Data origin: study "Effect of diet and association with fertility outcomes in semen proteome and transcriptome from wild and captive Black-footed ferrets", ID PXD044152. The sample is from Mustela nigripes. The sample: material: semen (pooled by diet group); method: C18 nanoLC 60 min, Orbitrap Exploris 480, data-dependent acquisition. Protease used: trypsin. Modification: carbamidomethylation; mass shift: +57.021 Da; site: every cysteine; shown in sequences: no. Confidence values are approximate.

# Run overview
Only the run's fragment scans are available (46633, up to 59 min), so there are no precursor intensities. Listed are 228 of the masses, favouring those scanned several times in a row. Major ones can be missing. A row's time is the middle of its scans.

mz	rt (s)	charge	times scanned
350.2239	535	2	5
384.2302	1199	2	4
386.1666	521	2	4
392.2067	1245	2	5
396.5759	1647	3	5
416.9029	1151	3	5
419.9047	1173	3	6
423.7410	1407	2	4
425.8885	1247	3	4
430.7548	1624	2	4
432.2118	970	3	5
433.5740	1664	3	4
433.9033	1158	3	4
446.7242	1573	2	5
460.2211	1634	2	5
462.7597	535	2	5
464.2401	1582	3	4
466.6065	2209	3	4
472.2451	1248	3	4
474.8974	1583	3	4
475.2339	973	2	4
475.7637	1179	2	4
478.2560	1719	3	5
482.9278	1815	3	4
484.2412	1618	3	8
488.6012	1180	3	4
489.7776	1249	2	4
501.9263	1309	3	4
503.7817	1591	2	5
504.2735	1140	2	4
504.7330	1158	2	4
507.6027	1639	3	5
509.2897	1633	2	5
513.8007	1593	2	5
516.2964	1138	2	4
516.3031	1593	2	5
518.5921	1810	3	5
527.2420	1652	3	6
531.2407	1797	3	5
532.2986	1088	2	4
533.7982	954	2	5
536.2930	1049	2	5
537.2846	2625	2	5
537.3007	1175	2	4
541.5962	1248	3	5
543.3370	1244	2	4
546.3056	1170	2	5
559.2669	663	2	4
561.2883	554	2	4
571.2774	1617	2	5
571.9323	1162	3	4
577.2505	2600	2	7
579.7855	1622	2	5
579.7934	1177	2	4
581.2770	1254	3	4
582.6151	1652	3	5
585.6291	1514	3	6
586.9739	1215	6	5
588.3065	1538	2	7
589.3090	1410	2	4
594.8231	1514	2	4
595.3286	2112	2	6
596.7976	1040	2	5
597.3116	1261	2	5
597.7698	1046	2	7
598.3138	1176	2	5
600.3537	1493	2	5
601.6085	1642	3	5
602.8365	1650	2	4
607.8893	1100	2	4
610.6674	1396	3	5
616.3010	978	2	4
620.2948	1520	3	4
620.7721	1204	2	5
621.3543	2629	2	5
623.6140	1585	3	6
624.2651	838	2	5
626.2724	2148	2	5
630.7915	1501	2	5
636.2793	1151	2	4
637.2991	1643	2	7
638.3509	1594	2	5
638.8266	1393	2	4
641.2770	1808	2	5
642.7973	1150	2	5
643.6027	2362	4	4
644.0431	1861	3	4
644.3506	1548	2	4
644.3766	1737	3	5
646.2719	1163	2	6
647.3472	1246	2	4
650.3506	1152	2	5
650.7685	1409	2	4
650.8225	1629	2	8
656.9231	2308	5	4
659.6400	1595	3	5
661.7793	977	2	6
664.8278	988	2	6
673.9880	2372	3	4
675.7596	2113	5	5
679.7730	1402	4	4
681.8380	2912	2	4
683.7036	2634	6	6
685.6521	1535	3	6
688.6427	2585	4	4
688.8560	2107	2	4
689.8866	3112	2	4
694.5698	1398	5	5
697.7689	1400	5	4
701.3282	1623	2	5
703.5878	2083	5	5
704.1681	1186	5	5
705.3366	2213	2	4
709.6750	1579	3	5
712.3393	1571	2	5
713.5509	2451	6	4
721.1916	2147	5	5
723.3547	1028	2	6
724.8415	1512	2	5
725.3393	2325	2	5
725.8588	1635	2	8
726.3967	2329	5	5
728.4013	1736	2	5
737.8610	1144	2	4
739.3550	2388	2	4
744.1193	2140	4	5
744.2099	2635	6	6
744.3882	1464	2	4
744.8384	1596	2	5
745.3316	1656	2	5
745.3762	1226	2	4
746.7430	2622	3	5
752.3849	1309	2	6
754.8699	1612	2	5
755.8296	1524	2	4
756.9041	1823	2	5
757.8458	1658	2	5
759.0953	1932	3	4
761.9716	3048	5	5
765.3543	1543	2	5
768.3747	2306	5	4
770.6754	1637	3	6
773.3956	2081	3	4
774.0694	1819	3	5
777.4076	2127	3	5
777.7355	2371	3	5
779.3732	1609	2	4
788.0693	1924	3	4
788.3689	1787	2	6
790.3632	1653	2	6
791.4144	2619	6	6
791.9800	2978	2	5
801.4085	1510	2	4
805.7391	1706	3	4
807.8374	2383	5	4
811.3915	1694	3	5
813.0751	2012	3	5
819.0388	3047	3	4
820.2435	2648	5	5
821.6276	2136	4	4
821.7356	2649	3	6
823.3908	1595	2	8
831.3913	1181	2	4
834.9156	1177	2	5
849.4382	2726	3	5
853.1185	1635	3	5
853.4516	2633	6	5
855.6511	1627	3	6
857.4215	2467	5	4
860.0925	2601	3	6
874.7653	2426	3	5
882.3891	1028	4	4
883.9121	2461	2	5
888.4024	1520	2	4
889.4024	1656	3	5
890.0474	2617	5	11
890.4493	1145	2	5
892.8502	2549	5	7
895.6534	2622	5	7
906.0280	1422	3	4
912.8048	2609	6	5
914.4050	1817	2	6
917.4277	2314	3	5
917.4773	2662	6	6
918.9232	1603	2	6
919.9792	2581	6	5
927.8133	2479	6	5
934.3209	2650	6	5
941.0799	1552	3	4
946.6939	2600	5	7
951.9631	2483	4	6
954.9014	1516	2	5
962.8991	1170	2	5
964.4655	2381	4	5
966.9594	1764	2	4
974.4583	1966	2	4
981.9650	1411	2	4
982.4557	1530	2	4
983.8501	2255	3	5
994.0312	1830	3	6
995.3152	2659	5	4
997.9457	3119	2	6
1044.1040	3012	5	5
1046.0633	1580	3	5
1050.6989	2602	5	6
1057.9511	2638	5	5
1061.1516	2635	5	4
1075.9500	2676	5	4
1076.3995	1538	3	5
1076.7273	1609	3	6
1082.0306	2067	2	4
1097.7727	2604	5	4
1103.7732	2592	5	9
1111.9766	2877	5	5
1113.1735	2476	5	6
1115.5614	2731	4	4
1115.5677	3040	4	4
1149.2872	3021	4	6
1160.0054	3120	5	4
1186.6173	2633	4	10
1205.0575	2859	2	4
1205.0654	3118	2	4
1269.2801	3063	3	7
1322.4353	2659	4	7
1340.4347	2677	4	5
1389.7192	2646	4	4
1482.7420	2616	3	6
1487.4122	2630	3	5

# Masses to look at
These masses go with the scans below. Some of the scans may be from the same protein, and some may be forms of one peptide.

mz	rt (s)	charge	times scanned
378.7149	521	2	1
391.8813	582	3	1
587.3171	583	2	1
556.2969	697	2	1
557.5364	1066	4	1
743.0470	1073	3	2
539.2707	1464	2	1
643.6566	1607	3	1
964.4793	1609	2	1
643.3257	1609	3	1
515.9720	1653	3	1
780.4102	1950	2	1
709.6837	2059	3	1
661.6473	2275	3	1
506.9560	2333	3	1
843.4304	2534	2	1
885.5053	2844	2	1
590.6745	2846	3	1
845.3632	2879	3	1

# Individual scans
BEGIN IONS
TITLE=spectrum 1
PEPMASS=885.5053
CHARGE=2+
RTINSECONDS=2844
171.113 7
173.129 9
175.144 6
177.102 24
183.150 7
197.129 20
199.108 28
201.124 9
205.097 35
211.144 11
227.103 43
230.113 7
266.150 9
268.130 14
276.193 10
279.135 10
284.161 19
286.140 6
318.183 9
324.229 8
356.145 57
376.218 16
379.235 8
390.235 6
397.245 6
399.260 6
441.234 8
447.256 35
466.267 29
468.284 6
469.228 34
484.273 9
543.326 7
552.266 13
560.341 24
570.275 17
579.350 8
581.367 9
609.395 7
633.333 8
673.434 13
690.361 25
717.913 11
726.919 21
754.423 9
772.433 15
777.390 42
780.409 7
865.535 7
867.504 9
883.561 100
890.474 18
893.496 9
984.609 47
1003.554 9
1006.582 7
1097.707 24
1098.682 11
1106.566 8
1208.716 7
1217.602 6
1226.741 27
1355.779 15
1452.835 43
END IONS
Identified fragments:
376.22 → y3
447.26 → y4
560.34 → y5
883.56 → y8
984.61 → y9
1226.74 → y11
1355.78 → y12
1452.84 → y13
726.92 → y13^2+
205.10 → b2
318.18 → b3
1208.72 → y11-H2O
717.91 → y13-H2O^2+
177.10 → a2
171.11 → int(TP-CO)
183.15 → int(LP-CO)
199.11 → int(TP)
211.14 → int(LP)
227.10 → int(PE)
230.11 → int(TQ)
324.23 → int(PLI)
356.15 → int(PEE)
399.26 → int(ILAT)
441.23 → int(ELTP)
469.23 → int(LPEE)
570.28 → int(PEELT)
609.40 → int(PLILAT)
Candidate sequences:
1. GFLPEELTPLILATQK: 0.99
From: Electron transfer flavoprotein subunit alpha (ETFA, M3Z0X6, Mustela putorius)

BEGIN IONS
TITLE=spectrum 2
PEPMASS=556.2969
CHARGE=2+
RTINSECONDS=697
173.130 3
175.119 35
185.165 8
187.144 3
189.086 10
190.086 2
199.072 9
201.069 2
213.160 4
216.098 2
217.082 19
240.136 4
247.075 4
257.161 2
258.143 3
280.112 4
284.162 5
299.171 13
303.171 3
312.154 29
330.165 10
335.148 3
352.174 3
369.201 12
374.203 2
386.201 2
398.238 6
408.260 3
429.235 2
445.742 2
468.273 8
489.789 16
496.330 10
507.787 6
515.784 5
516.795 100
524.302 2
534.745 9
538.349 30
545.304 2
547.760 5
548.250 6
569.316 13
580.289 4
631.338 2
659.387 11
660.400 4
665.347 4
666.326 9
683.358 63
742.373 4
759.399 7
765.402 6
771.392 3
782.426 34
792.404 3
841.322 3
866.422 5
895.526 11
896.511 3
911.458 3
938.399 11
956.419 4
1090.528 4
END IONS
Identified fragments:
175.12 → y1
369.20 → y3
468.27 → y4
569.32 → y5
683.36 → y6
782.43 → y7
217.08 → b2
330.17 → b3
429.24 → b4
352.17 → y3-NH3
665.35 → y6-H2O
666.33 → y6-NH3
765.40 → y7-NH3
199.07 → b2-H2O
312.15 → b3-H2O
189.09 → a2
185.17 → int(LV-CO)
213.16 → int(LV)
216.10 → int(NT)
240.14 → int(TVG-H2O)
258.14 → int(TVG)
Candidate sequences:
1. DTLVNTVGHR: 0.99
From: Enoyl-CoA delta isomerase 1, mitochondrial (ECI1, A0A8U0MQ41, Mustela putorius)

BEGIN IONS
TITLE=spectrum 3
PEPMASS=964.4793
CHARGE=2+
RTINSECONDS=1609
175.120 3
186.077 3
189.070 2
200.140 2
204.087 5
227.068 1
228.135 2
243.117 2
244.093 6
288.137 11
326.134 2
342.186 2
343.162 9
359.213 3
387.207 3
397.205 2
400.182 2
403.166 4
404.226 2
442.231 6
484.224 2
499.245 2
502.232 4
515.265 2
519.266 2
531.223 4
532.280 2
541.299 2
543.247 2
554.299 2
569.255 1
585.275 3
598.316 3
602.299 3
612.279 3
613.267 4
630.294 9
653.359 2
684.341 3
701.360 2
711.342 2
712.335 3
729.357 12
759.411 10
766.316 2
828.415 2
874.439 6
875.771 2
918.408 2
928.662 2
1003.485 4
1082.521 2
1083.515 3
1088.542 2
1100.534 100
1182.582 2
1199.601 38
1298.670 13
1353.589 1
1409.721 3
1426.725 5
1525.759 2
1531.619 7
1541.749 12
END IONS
Identified fragments:
175.12 → y1
404.23 → y4
532.28 → y5
759.41 → y7
874.44 → y8
1003.49 → y9
1100.53 → y10
1199.60 → y11
1298.67 → y12
1426.73 → y13
1541.75 → y14
288.14 → b3
387.21 → b4
502.23 → b5
630.29 → b6
729.36 → b7
828.42 → b8
515.27 → y5-NH3
1082.52 → y10-H2O
1083.52 → y10-NH3
1182.58 → y11-NH3
1409.72 → y13-NH3
484.22 → b5-H2O
612.28 → b6-H2O
613.27 → b6-NH3
711.34 → b7-H2O
712.34 → b7-NH3
359.21 → a4
602.30 → a6
701.36 → a7
189.07 → int(GM)
200.14 → int(QV-CO)
228.14 → int(QV)
244.09 → int(DQ)
343.16 → int(VDQ)
403.17 → int(GMVD)
442.23 → int(VDQV)
569.26 → int(PEDQV)
Candidate sequences:
1. VGMVDQVVPEDQVQSAAR: 0.99
From: Enoyl-CoA delta isomerase 1, mitochondrial (ECI1, A0A8U0MQ41, Mustela putorius)

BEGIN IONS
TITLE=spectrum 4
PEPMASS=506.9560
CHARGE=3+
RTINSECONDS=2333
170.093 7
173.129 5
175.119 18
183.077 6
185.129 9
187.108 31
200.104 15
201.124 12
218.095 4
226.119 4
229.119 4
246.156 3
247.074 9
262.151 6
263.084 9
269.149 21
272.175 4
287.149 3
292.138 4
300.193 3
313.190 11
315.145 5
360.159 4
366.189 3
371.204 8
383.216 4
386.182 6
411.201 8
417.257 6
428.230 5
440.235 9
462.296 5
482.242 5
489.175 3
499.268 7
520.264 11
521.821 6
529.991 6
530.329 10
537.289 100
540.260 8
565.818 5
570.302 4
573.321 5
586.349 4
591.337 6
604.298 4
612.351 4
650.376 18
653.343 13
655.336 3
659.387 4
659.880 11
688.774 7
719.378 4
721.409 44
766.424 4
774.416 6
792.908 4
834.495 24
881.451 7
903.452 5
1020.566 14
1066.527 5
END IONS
Identified fragments:
175.12 → y1
246.16 → y2
383.22 → y3
440.24 → y4
537.29 → y5
269.15 → y5^2+
650.38 → y6
721.41 → y7
834.50 → y8
1020.57 → y9
187.11 → b2
300.19 → b3
366.19 → y3-NH3
520.26 → y5-NH3
185.13 → int(LA)
200.10 → int(AQ)
287.15 → int(QW-CO)
292.14 → int(PGH)
315.15 → int(QW)
386.18 → int(AQW)
428.23 → int(QWL)
499.27 → int(LAQW)
Candidate sequences:
1. SVLAQWLAIPGHAR: 0.99
From: Enoyl-CoA delta isomerase 1, mitochondrial (ECI1, A0A8U0MQ41, Mustela putorius)

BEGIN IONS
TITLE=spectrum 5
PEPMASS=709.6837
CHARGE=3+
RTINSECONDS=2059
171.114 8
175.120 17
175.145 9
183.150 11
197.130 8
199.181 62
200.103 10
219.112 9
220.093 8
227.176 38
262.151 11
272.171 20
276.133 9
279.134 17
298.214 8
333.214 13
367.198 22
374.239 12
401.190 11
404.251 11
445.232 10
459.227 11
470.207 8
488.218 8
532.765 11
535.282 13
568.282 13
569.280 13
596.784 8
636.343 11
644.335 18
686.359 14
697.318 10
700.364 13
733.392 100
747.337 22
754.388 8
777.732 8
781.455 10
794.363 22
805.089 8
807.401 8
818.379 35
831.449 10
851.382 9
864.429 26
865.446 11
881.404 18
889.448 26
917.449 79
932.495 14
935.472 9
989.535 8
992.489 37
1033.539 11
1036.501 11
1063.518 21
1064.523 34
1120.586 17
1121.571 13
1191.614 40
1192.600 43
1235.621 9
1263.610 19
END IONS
Identified fragments:
333.21 → y3
404.25 → y4
535.28 → y5
636.34 → y6
733.39 → y7
367.20 → y7^2+
864.43 → y8
935.47 → y9
992.49 → y10
1063.52 → y11
747.34 → b6
818.38 → b7
917.45 → b8
459.23 → b8^2+
1064.52 → b9
532.77 → b9^2+
568.28 → b10^2+
596.78 → b11^2+
1263.61 → b12
1192.60 → y12-H2O
889.45 → a8
1235.62 → a12
171.11 → int(AV)
200.10 → int(AGA)
219.11 → int(FA)
276.13 → int(FAG)
488.22 → int(PTMAS)
Candidate sequences:
1. YNTRPDAVFAGAMPTMASVK: 0.99
From: Dpy-19 like 2 (DPY19L2, M3Y904, Mustela putorius)

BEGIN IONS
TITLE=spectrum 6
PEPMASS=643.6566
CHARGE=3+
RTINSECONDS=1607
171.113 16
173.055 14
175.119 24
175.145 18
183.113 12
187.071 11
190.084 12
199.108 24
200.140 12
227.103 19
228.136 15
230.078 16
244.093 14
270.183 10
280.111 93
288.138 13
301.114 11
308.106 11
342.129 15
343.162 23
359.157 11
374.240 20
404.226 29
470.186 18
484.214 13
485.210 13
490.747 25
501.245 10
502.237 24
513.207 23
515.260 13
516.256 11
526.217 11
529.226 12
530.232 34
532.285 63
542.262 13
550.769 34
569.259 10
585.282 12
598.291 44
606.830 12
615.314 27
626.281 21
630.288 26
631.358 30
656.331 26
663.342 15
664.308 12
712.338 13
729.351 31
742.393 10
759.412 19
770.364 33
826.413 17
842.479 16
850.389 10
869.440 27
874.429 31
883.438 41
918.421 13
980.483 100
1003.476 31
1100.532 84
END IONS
Identified fragments:
175.12 → y1
404.23 → y4
532.29 → y5
631.36 → y6
759.41 → y7
874.43 → y8
1003.48 → y9
1100.53 → y10
550.77 → y10^2+
288.14 → b3
502.24 → b5
630.29 → b6
729.35 → b7
515.26 → y5-NH3
742.39 → y7-NH3
542.26 → y10-NH3^2+
484.21 → b5-H2O
712.34 → b7-NH3
342.13 → int(PED)
343.16 → int(VDQ)
470.19 → int(PEDQ)
569.26 → int(PEDQV)
Candidate sequences:
1. VGMVDQVVPEDQVQSAAR picked at isotope +1: 0.99
From: Enoyl-CoA delta isomerase 1, mitochondrial (ECI1, A0A8U0MQ41, Mustela putorius)

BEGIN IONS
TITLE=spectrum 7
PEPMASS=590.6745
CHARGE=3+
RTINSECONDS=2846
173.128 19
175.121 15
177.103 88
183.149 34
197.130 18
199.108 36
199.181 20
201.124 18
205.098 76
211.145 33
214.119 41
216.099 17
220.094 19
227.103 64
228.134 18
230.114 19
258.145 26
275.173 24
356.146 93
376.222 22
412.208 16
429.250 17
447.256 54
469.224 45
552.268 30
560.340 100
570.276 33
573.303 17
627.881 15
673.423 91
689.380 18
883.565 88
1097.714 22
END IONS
The same neutral mass as scan 1, in a different charge state and at about the same time. Shared peaks include scan 1's b2, y3, y4, y5 and y8.
Identified fragments:
275.17 → y2
376.22 → y3
447.26 → y4
560.34 → y5
673.42 → y6
883.57 → y8
1097.71 → y10
205.10 → b2
258.15 → y2-NH3
429.25 → y4-H2O
177.10 → a2
183.15 → int(LP-CO)
199.11 → int(TP)
211.15 → int(LP)
227.10 → int(PE)
230.11 → int(TQ)
356.15 → int(PEE)
570.28 → int(PEELT)
Candidate sequences:
1. GFLPEELTPLILATQK: 0.99
From: Electron transfer flavoprotein subunit alpha (ETFA, M3Z0X6, Mustela putorius)

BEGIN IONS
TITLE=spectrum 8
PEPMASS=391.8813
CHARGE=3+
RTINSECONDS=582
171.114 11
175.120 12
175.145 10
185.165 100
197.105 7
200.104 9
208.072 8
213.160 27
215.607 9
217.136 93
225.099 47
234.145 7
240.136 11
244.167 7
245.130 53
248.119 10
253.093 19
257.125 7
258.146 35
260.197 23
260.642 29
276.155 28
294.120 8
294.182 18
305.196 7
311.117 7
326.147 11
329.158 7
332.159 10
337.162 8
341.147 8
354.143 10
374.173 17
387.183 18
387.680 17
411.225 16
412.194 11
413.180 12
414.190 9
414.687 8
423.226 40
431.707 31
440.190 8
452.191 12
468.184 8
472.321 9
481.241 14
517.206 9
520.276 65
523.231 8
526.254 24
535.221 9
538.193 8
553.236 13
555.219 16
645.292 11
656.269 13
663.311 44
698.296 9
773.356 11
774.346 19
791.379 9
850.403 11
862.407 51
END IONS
Identified fragments:
411.23 → y3
526.25 → y4
663.31 → y5
332.16 → y5^2+
862.41 → y7
431.71 → y7^2+
481.24 → y8^2+
213.16 → b2
773.36 → y6-H2O
774.35 → y6-NH3
387.18 → y6-H2O^2+
185.17 → a2
337.16 → int(AQH)
354.14 → int(HDT)
452.19 → int(AQHD)
517.21 → int(HDTY)
Candidate sequences:
1. VLVAQHDTYK: 0.99
From: Electron transfer flavoprotein subunit alpha (ETFA, M3Z0X6, Mustela putorius)
Apparently also in the isolation window: TSHSQDPFEK, 3+, precursor 392.52. Ions: y2 276.16, b3 326.15, b4 413.18, y3 423.23, y4 520.28, b6 656.27

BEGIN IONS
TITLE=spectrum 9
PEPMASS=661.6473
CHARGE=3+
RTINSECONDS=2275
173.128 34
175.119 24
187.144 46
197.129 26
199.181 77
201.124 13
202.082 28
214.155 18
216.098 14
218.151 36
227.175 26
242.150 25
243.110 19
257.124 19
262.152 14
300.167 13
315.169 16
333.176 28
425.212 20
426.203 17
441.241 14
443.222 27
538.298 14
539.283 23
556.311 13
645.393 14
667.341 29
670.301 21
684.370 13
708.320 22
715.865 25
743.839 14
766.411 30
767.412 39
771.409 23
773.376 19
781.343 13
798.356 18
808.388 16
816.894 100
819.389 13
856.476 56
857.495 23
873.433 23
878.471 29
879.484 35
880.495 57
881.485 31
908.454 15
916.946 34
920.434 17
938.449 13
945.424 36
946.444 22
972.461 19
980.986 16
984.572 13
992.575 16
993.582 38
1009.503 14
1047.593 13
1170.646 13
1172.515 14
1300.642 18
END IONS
Identified fragments:
175.12 → y1
670.30 → y5
798.36 → y6
945.42 → y7
426.20 → b4
938.45 → b8
819.39 → b7-H2O
920.43 → b8-H2O
Candidate sequences:
1. DGRPYFTTVFQNSMYR picked at isotope +1: 0.90
From: Dpy-19 like 2 (DPY19L2, M3Y904, Mustela putorius)

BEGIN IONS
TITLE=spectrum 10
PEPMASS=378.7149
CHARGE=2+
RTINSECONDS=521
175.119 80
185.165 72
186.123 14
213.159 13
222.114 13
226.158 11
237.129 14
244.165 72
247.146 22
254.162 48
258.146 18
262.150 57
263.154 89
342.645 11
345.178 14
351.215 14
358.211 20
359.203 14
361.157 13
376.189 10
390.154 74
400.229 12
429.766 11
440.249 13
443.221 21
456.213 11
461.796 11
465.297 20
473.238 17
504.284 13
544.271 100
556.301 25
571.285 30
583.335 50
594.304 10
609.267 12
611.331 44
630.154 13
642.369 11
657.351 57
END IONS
Identified fragments:
244.17 → y2
358.21 → y3
473.24 → y4
544.27 → y5
657.35 → y6
213.16 → b2
456.21 → y4-NH3
185.17 → a2
Candidate sequences:
1. VLADNPK: 0.99
From: Enoyl-CoA delta isomerase 1, mitochondrial (ECI1, A0A8U0MQ41, Mustela putorius)

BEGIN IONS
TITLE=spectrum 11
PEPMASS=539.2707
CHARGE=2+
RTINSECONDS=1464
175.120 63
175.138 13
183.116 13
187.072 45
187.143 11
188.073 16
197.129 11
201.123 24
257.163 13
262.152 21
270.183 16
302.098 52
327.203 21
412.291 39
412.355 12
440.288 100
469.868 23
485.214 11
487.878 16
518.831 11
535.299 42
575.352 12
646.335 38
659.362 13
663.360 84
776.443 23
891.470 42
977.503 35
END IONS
Identified fragments:
175.12 → y1
535.30 → y4
663.36 → y5
776.44 → y6
891.47 → y7
187.07 → b2
302.10 → b3
257.16 → y2-NH3
646.34 → y5-NH3
Candidate sequences:
1. DADIQNFVR: 0.99
From: Enoyl-CoA delta isomerase 1, mitochondrial (ECI1, A0A8U0MQ41, Mustela putorius)

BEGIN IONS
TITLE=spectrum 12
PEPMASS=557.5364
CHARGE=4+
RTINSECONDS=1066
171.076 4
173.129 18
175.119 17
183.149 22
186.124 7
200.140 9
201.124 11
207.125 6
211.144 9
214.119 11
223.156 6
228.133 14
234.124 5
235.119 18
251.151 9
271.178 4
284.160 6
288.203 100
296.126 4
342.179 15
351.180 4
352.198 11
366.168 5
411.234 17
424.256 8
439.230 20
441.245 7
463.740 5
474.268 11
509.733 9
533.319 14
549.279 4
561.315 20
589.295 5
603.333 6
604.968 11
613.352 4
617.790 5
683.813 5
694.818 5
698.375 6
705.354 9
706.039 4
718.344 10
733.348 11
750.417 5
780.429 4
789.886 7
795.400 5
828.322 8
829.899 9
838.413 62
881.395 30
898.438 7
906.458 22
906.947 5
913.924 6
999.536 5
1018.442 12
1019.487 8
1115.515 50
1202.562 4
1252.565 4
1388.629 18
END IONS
Identified fragments:
175.12 → y1
288.20 → y2
474.27 → y4
589.30 → y5
718.34 → y6
881.40 → y7
509.73 → y8^2+
1115.52 → y9
1252.57 → y10
683.81 → y11^2+
733.35 → y12^2+
789.89 → y13^2+
838.41 → y14^2+
906.95 → y15^2+
604.97 → y15^3+
705.35 → y18^3+
201.12 → b2
271.18 → y2-NH3
617.79 → y10-H2O^2+
829.90 → y14-NH3^2+
898.44 → y15-NH3^2+
284.16 → b3-H2O
173.13 → a2
183.15 → int(PI-CO)
186.12 → int(VN-CO)
207.13 → int(HP-CO)
211.14 → int(PI)
214.12 → int(VN)
223.16 → int(LH-CO)
235.12 → int(HP)
251.15 → int(LH)
351.18 → int(VNH)
352.20 → int(TLH)
424.26 → int(PIVN)
439.23 → int(STLH)
561.32 → int(PIVNH)
Candidate sequences:
1. LSTLHPIVNHPHYEDADLR: 0.99
From: Dpy-19 like 2 (DPY19L2, M3Y904, Mustela putorius)

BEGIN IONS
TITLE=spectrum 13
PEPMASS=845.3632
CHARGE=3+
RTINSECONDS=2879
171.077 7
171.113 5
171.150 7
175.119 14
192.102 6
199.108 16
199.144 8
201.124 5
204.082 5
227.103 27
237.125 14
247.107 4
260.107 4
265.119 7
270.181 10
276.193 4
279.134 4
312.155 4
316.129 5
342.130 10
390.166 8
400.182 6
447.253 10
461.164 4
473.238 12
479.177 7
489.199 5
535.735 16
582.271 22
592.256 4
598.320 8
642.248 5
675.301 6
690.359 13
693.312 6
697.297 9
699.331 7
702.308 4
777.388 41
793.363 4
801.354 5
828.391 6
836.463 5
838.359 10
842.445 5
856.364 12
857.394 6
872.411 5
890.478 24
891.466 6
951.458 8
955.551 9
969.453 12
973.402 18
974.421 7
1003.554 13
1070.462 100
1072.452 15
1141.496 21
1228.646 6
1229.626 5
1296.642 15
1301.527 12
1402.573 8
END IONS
Identified fragments:
175.12 → y1
582.27 → y4
697.30 → y5
973.40 → y7
1070.46 → y8
535.74 → y8^2+
1141.50 → y9
1301.53 → y10
1402.57 → y11
265.12 → b2
642.25 → b5
856.36 → b7
969.45 → b8
247.11 → b2-H2O
838.36 → b7-H2O
237.13 → a2
199.11 → int(PE-CO)
227.10 → int(PE)
479.18 → int(TDFD)
489.20 → int(PEFD)
Candidate sequences:
1. YTDFDTLIYTCAPEFDFMER: 0.90
From: Dpy-19 like 2 (DPY19L2, M3Y904, Mustela putorius)

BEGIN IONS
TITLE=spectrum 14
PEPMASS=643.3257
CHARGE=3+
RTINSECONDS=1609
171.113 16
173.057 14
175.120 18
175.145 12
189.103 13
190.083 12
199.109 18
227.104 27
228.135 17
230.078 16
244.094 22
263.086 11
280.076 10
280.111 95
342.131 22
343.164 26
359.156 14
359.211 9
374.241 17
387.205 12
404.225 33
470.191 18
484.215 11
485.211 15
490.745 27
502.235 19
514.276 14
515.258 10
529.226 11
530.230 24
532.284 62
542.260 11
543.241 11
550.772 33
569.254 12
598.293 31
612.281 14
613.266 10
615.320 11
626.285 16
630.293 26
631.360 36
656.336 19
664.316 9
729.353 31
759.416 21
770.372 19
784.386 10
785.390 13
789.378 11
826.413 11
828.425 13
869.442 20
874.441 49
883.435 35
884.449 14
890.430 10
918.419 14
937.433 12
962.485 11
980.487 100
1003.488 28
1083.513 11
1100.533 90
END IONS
The same neutral mass as scan 3, in a different charge state and at about the same time. Shared peaks include that scan's b8, y1, y4, y5, y7, y8, y9 and y10.
Identified fragments:
175.12 → y1
404.23 → y4
532.28 → y5
631.36 → y6
759.42 → y7
874.44 → y8
1003.49 → y9
1100.53 → y10
550.77 → y10^2+
387.21 → b4
502.24 → b5
630.29 → b6
729.35 → b7
828.43 → b8
514.28 → y5-H2O
515.26 → y5-NH3
1083.51 → y10-NH3
542.26 → y10-NH3^2+
484.22 → b5-H2O
612.28 → b6-H2O
613.27 → b6-NH3
359.21 → a4
342.13 → int(PED)
343.16 → int(VDQ)
470.19 → int(PEDQ)
569.25 → int(PEDQV)
Candidate sequences:
1. VGMVDQVVPEDQVQSAAR: 0.99
From: Enoyl-CoA delta isomerase 1, mitochondrial (ECI1, A0A8U0MQ41, Mustela putorius)

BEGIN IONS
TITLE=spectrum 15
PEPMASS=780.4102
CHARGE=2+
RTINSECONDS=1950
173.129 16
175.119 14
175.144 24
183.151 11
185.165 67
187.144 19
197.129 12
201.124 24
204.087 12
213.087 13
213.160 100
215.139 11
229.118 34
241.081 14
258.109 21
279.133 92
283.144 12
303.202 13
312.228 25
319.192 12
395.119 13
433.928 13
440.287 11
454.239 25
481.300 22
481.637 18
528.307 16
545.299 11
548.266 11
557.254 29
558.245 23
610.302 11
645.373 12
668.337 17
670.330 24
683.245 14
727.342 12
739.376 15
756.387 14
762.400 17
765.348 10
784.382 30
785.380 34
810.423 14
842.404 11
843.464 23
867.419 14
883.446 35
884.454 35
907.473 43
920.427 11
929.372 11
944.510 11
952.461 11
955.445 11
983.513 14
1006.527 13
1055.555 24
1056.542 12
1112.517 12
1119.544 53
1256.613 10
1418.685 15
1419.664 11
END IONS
Identified fragments:
668.34 → y6
739.38 → y7
810.42 → y8
907.47 → y9
454.24 → y9^2+
1119.54 → y11
213.16 → b2
312.23 → b3
1055.56 → y11-CH4SO
185.17 → a2
Candidate sequences:
1. VLVEPDPAAGFAVM(+15.99)K: 0.95
From: Enoyl-CoA delta isomerase 1, mitochondrial (ECI1, A0A8U0MQ41, Mustela putorius)

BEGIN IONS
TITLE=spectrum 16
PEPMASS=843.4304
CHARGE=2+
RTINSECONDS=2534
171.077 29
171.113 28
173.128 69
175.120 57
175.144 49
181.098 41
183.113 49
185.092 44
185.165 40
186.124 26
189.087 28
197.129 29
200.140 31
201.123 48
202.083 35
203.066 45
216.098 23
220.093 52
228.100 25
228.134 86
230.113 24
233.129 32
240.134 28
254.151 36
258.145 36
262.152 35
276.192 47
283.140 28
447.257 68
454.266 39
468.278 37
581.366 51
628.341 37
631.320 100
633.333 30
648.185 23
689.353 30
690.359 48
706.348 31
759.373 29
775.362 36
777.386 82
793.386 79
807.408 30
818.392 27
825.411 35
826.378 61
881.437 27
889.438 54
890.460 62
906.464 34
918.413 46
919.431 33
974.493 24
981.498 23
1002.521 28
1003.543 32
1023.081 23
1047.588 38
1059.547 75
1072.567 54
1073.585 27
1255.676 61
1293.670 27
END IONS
Identified fragments:
689.35 → y5
818.39 → y6
889.44 → y7
1002.52 → y8
1059.55 → y9
1255.68 → y11
628.34 → y11^2+
807.41 → y15^2+
258.15 → y2-NH3
228.10 → b3-H2O
690.36 → y5 isotope
Candidate sequences:
1. ASSPSPVGIAEWLDQK picked at isotope +1: 0.90
From: Electron transfer flavoprotein subunit alpha (ETFA, M3Z0X6, Mustela putorius)

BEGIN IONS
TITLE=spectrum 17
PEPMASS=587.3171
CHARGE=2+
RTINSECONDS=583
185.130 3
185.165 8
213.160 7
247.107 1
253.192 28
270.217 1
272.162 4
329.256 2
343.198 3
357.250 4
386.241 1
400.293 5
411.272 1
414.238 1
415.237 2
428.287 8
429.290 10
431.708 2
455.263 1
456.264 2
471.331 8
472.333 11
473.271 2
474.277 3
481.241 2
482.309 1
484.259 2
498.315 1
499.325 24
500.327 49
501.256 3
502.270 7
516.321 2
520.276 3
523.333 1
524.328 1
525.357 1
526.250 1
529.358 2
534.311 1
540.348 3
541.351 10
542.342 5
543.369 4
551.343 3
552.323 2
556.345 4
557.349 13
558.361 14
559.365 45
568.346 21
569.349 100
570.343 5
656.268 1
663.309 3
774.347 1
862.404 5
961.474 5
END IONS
Same neutral mass as scan 8, in a different charge state and at about the same time. The peaks in common include scan 8's b2, y4, y5, y7, y7^2+ and y8^2+.
Identified fragments:
526.25 → y4
663.31 → y5
862.40 → y7
431.71 → y7^2+
961.47 → y8
481.24 → y8^2+
213.16 → b2
774.35 → y6-NH3
185.17 → a2
Candidate sequences:
1. VLVAQHDTYK: 0.90
From: Electron transfer flavoprotein subunit alpha (ETFA, M3Z0X6, Mustela putorius)

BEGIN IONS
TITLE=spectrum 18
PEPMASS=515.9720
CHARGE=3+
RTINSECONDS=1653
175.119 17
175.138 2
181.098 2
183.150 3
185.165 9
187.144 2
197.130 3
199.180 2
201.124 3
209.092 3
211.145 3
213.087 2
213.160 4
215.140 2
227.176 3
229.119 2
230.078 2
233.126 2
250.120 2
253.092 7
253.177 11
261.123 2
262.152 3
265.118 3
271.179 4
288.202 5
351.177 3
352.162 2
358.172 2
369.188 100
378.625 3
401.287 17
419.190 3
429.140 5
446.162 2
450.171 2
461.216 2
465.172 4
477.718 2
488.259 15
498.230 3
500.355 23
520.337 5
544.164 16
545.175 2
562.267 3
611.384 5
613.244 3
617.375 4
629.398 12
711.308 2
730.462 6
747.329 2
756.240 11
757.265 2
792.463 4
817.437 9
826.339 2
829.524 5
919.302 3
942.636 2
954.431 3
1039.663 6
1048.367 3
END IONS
Identified fragments:
175.12 → y1
617.38 → y5
730.46 → y6
829.52 → y7
1039.66 → y9
520.34 → y9^2+
215.14 → b2
197.13 → b2-H2O
187.14 → a2
Candidate sequences:
1. LTEYPLVINTVKR: 0.90
From: Dpy-19 like 2 (DPY19L2, M3Y904, Mustela putorius)
Apparently also in the isolation window: CMHDPDYEVLLR, 3+, precursor 516.57. Ions: y2 288.20, y3 401.29, b3 429.14, y4 500.36, b4 544.16, y5 629.40, y6 792.46

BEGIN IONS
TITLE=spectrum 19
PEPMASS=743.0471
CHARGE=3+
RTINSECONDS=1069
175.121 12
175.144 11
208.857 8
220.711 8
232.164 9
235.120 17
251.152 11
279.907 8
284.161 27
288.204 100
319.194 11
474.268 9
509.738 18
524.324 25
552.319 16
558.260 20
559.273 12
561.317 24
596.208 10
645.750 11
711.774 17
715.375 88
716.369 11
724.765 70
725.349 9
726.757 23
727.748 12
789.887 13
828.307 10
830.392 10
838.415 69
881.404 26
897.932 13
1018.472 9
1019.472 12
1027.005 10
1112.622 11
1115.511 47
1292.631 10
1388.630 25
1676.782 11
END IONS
The same neutral mass as scan 12, in a different charge state and at about the same time. Recurring here: that scan's y1, y2, y4, y7, y8^2+, y9, y13^2+ and y14^2+.
Identified fragments:
175.12 → y1
288.20 → y2
474.27 → y4
881.40 → y7
1018.47 → y8
509.74 → y8^2+
1115.51 → y9
558.26 → y9^2+
789.89 → y13^2+
838.42 → y14^2+
552.32 → b5
1112.62 → b10
1027.01 → b18^2+
897.93 → y15-H2O^2+
284.16 → b3-H2O
524.32 → a5
235.12 → int(HP)
251.15 → int(LH)
561.32 → int(PIVNH)
Candidate sequences:
1. LSTLHPIVNHPHYEDADLR: 0.90
From: Dpy-19 like 2 (DPY19L2, M3Y904, Mustela putorius)

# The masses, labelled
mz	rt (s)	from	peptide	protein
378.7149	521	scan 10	VLADNPK	ECI1
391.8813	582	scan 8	VLVAQHDTYK	ETFA
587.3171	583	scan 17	VLVAQHDTYK	ETFA
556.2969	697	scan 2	DTLVNTVGHR	ECI1
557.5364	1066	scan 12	LSTLHPIVNHPHYEDADLR	DPY19L2
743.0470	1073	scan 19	LSTLHPIVNHPHYEDADLR	DPY19L2
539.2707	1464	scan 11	DADIQNFVR	ECI1
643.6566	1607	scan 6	VGMVDQVVPEDQVQSAAR picked at isotope +1	ECI1
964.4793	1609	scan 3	VGMVDQVVPEDQVQSAAR	ECI1
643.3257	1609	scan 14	VGMVDQVVPEDQVQSAAR	ECI1
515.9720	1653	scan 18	LTEYPLVINTVKR	DPY19L2
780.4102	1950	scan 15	VLVEPDPAAGFAVM(+15.99)K	ECI1
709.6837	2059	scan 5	YNTRPDAVFAGAMPTMASVK	DPY19L2
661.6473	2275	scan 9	DGRPYFTTVFQNSMYR picked at isotope +1	DPY19L2
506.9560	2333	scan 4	SVLAQWLAIPGHAR	ECI1
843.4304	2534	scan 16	ASSPSPVGIAEWLDQK picked at isotope +1	ETFA
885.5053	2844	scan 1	GFLPEELTPLILATQK	ETFA
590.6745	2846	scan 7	GFLPEELTPLILATQK	ETFA
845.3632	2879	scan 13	YTDFDTLIYTCAPEFDFMER	DPY19L2

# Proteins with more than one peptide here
- Scans 1, 7, 8, 16 and 17: 3 peptides of Electron transfer flavoprotein subunit alpha (ETFA, M3Z0X6, Mustela putorius). These scans cover residues 76-101 and 188-203 of its 333 residues.
- Scans 2, 3, 4, 6, 10, 11, 14 and 15: 6 peptides of Enoyl-CoA delta isomerase 1, mitochondrial (ECI1, A0A8U0MQ41, Mustela putorius). These scans cover residues 47-61, 165-171, 191-200, 220-251 and 271-279 of its 302 residues.
- Scans 5, 9, 12, 13, 18 and 19: 5 peptides of Dpy-19 like 2 (DPY19L2, M3Y904, Mustela putorius). These scans cover residues 191-203, 480-499, 642-680 and 751-766 of its 771 residues.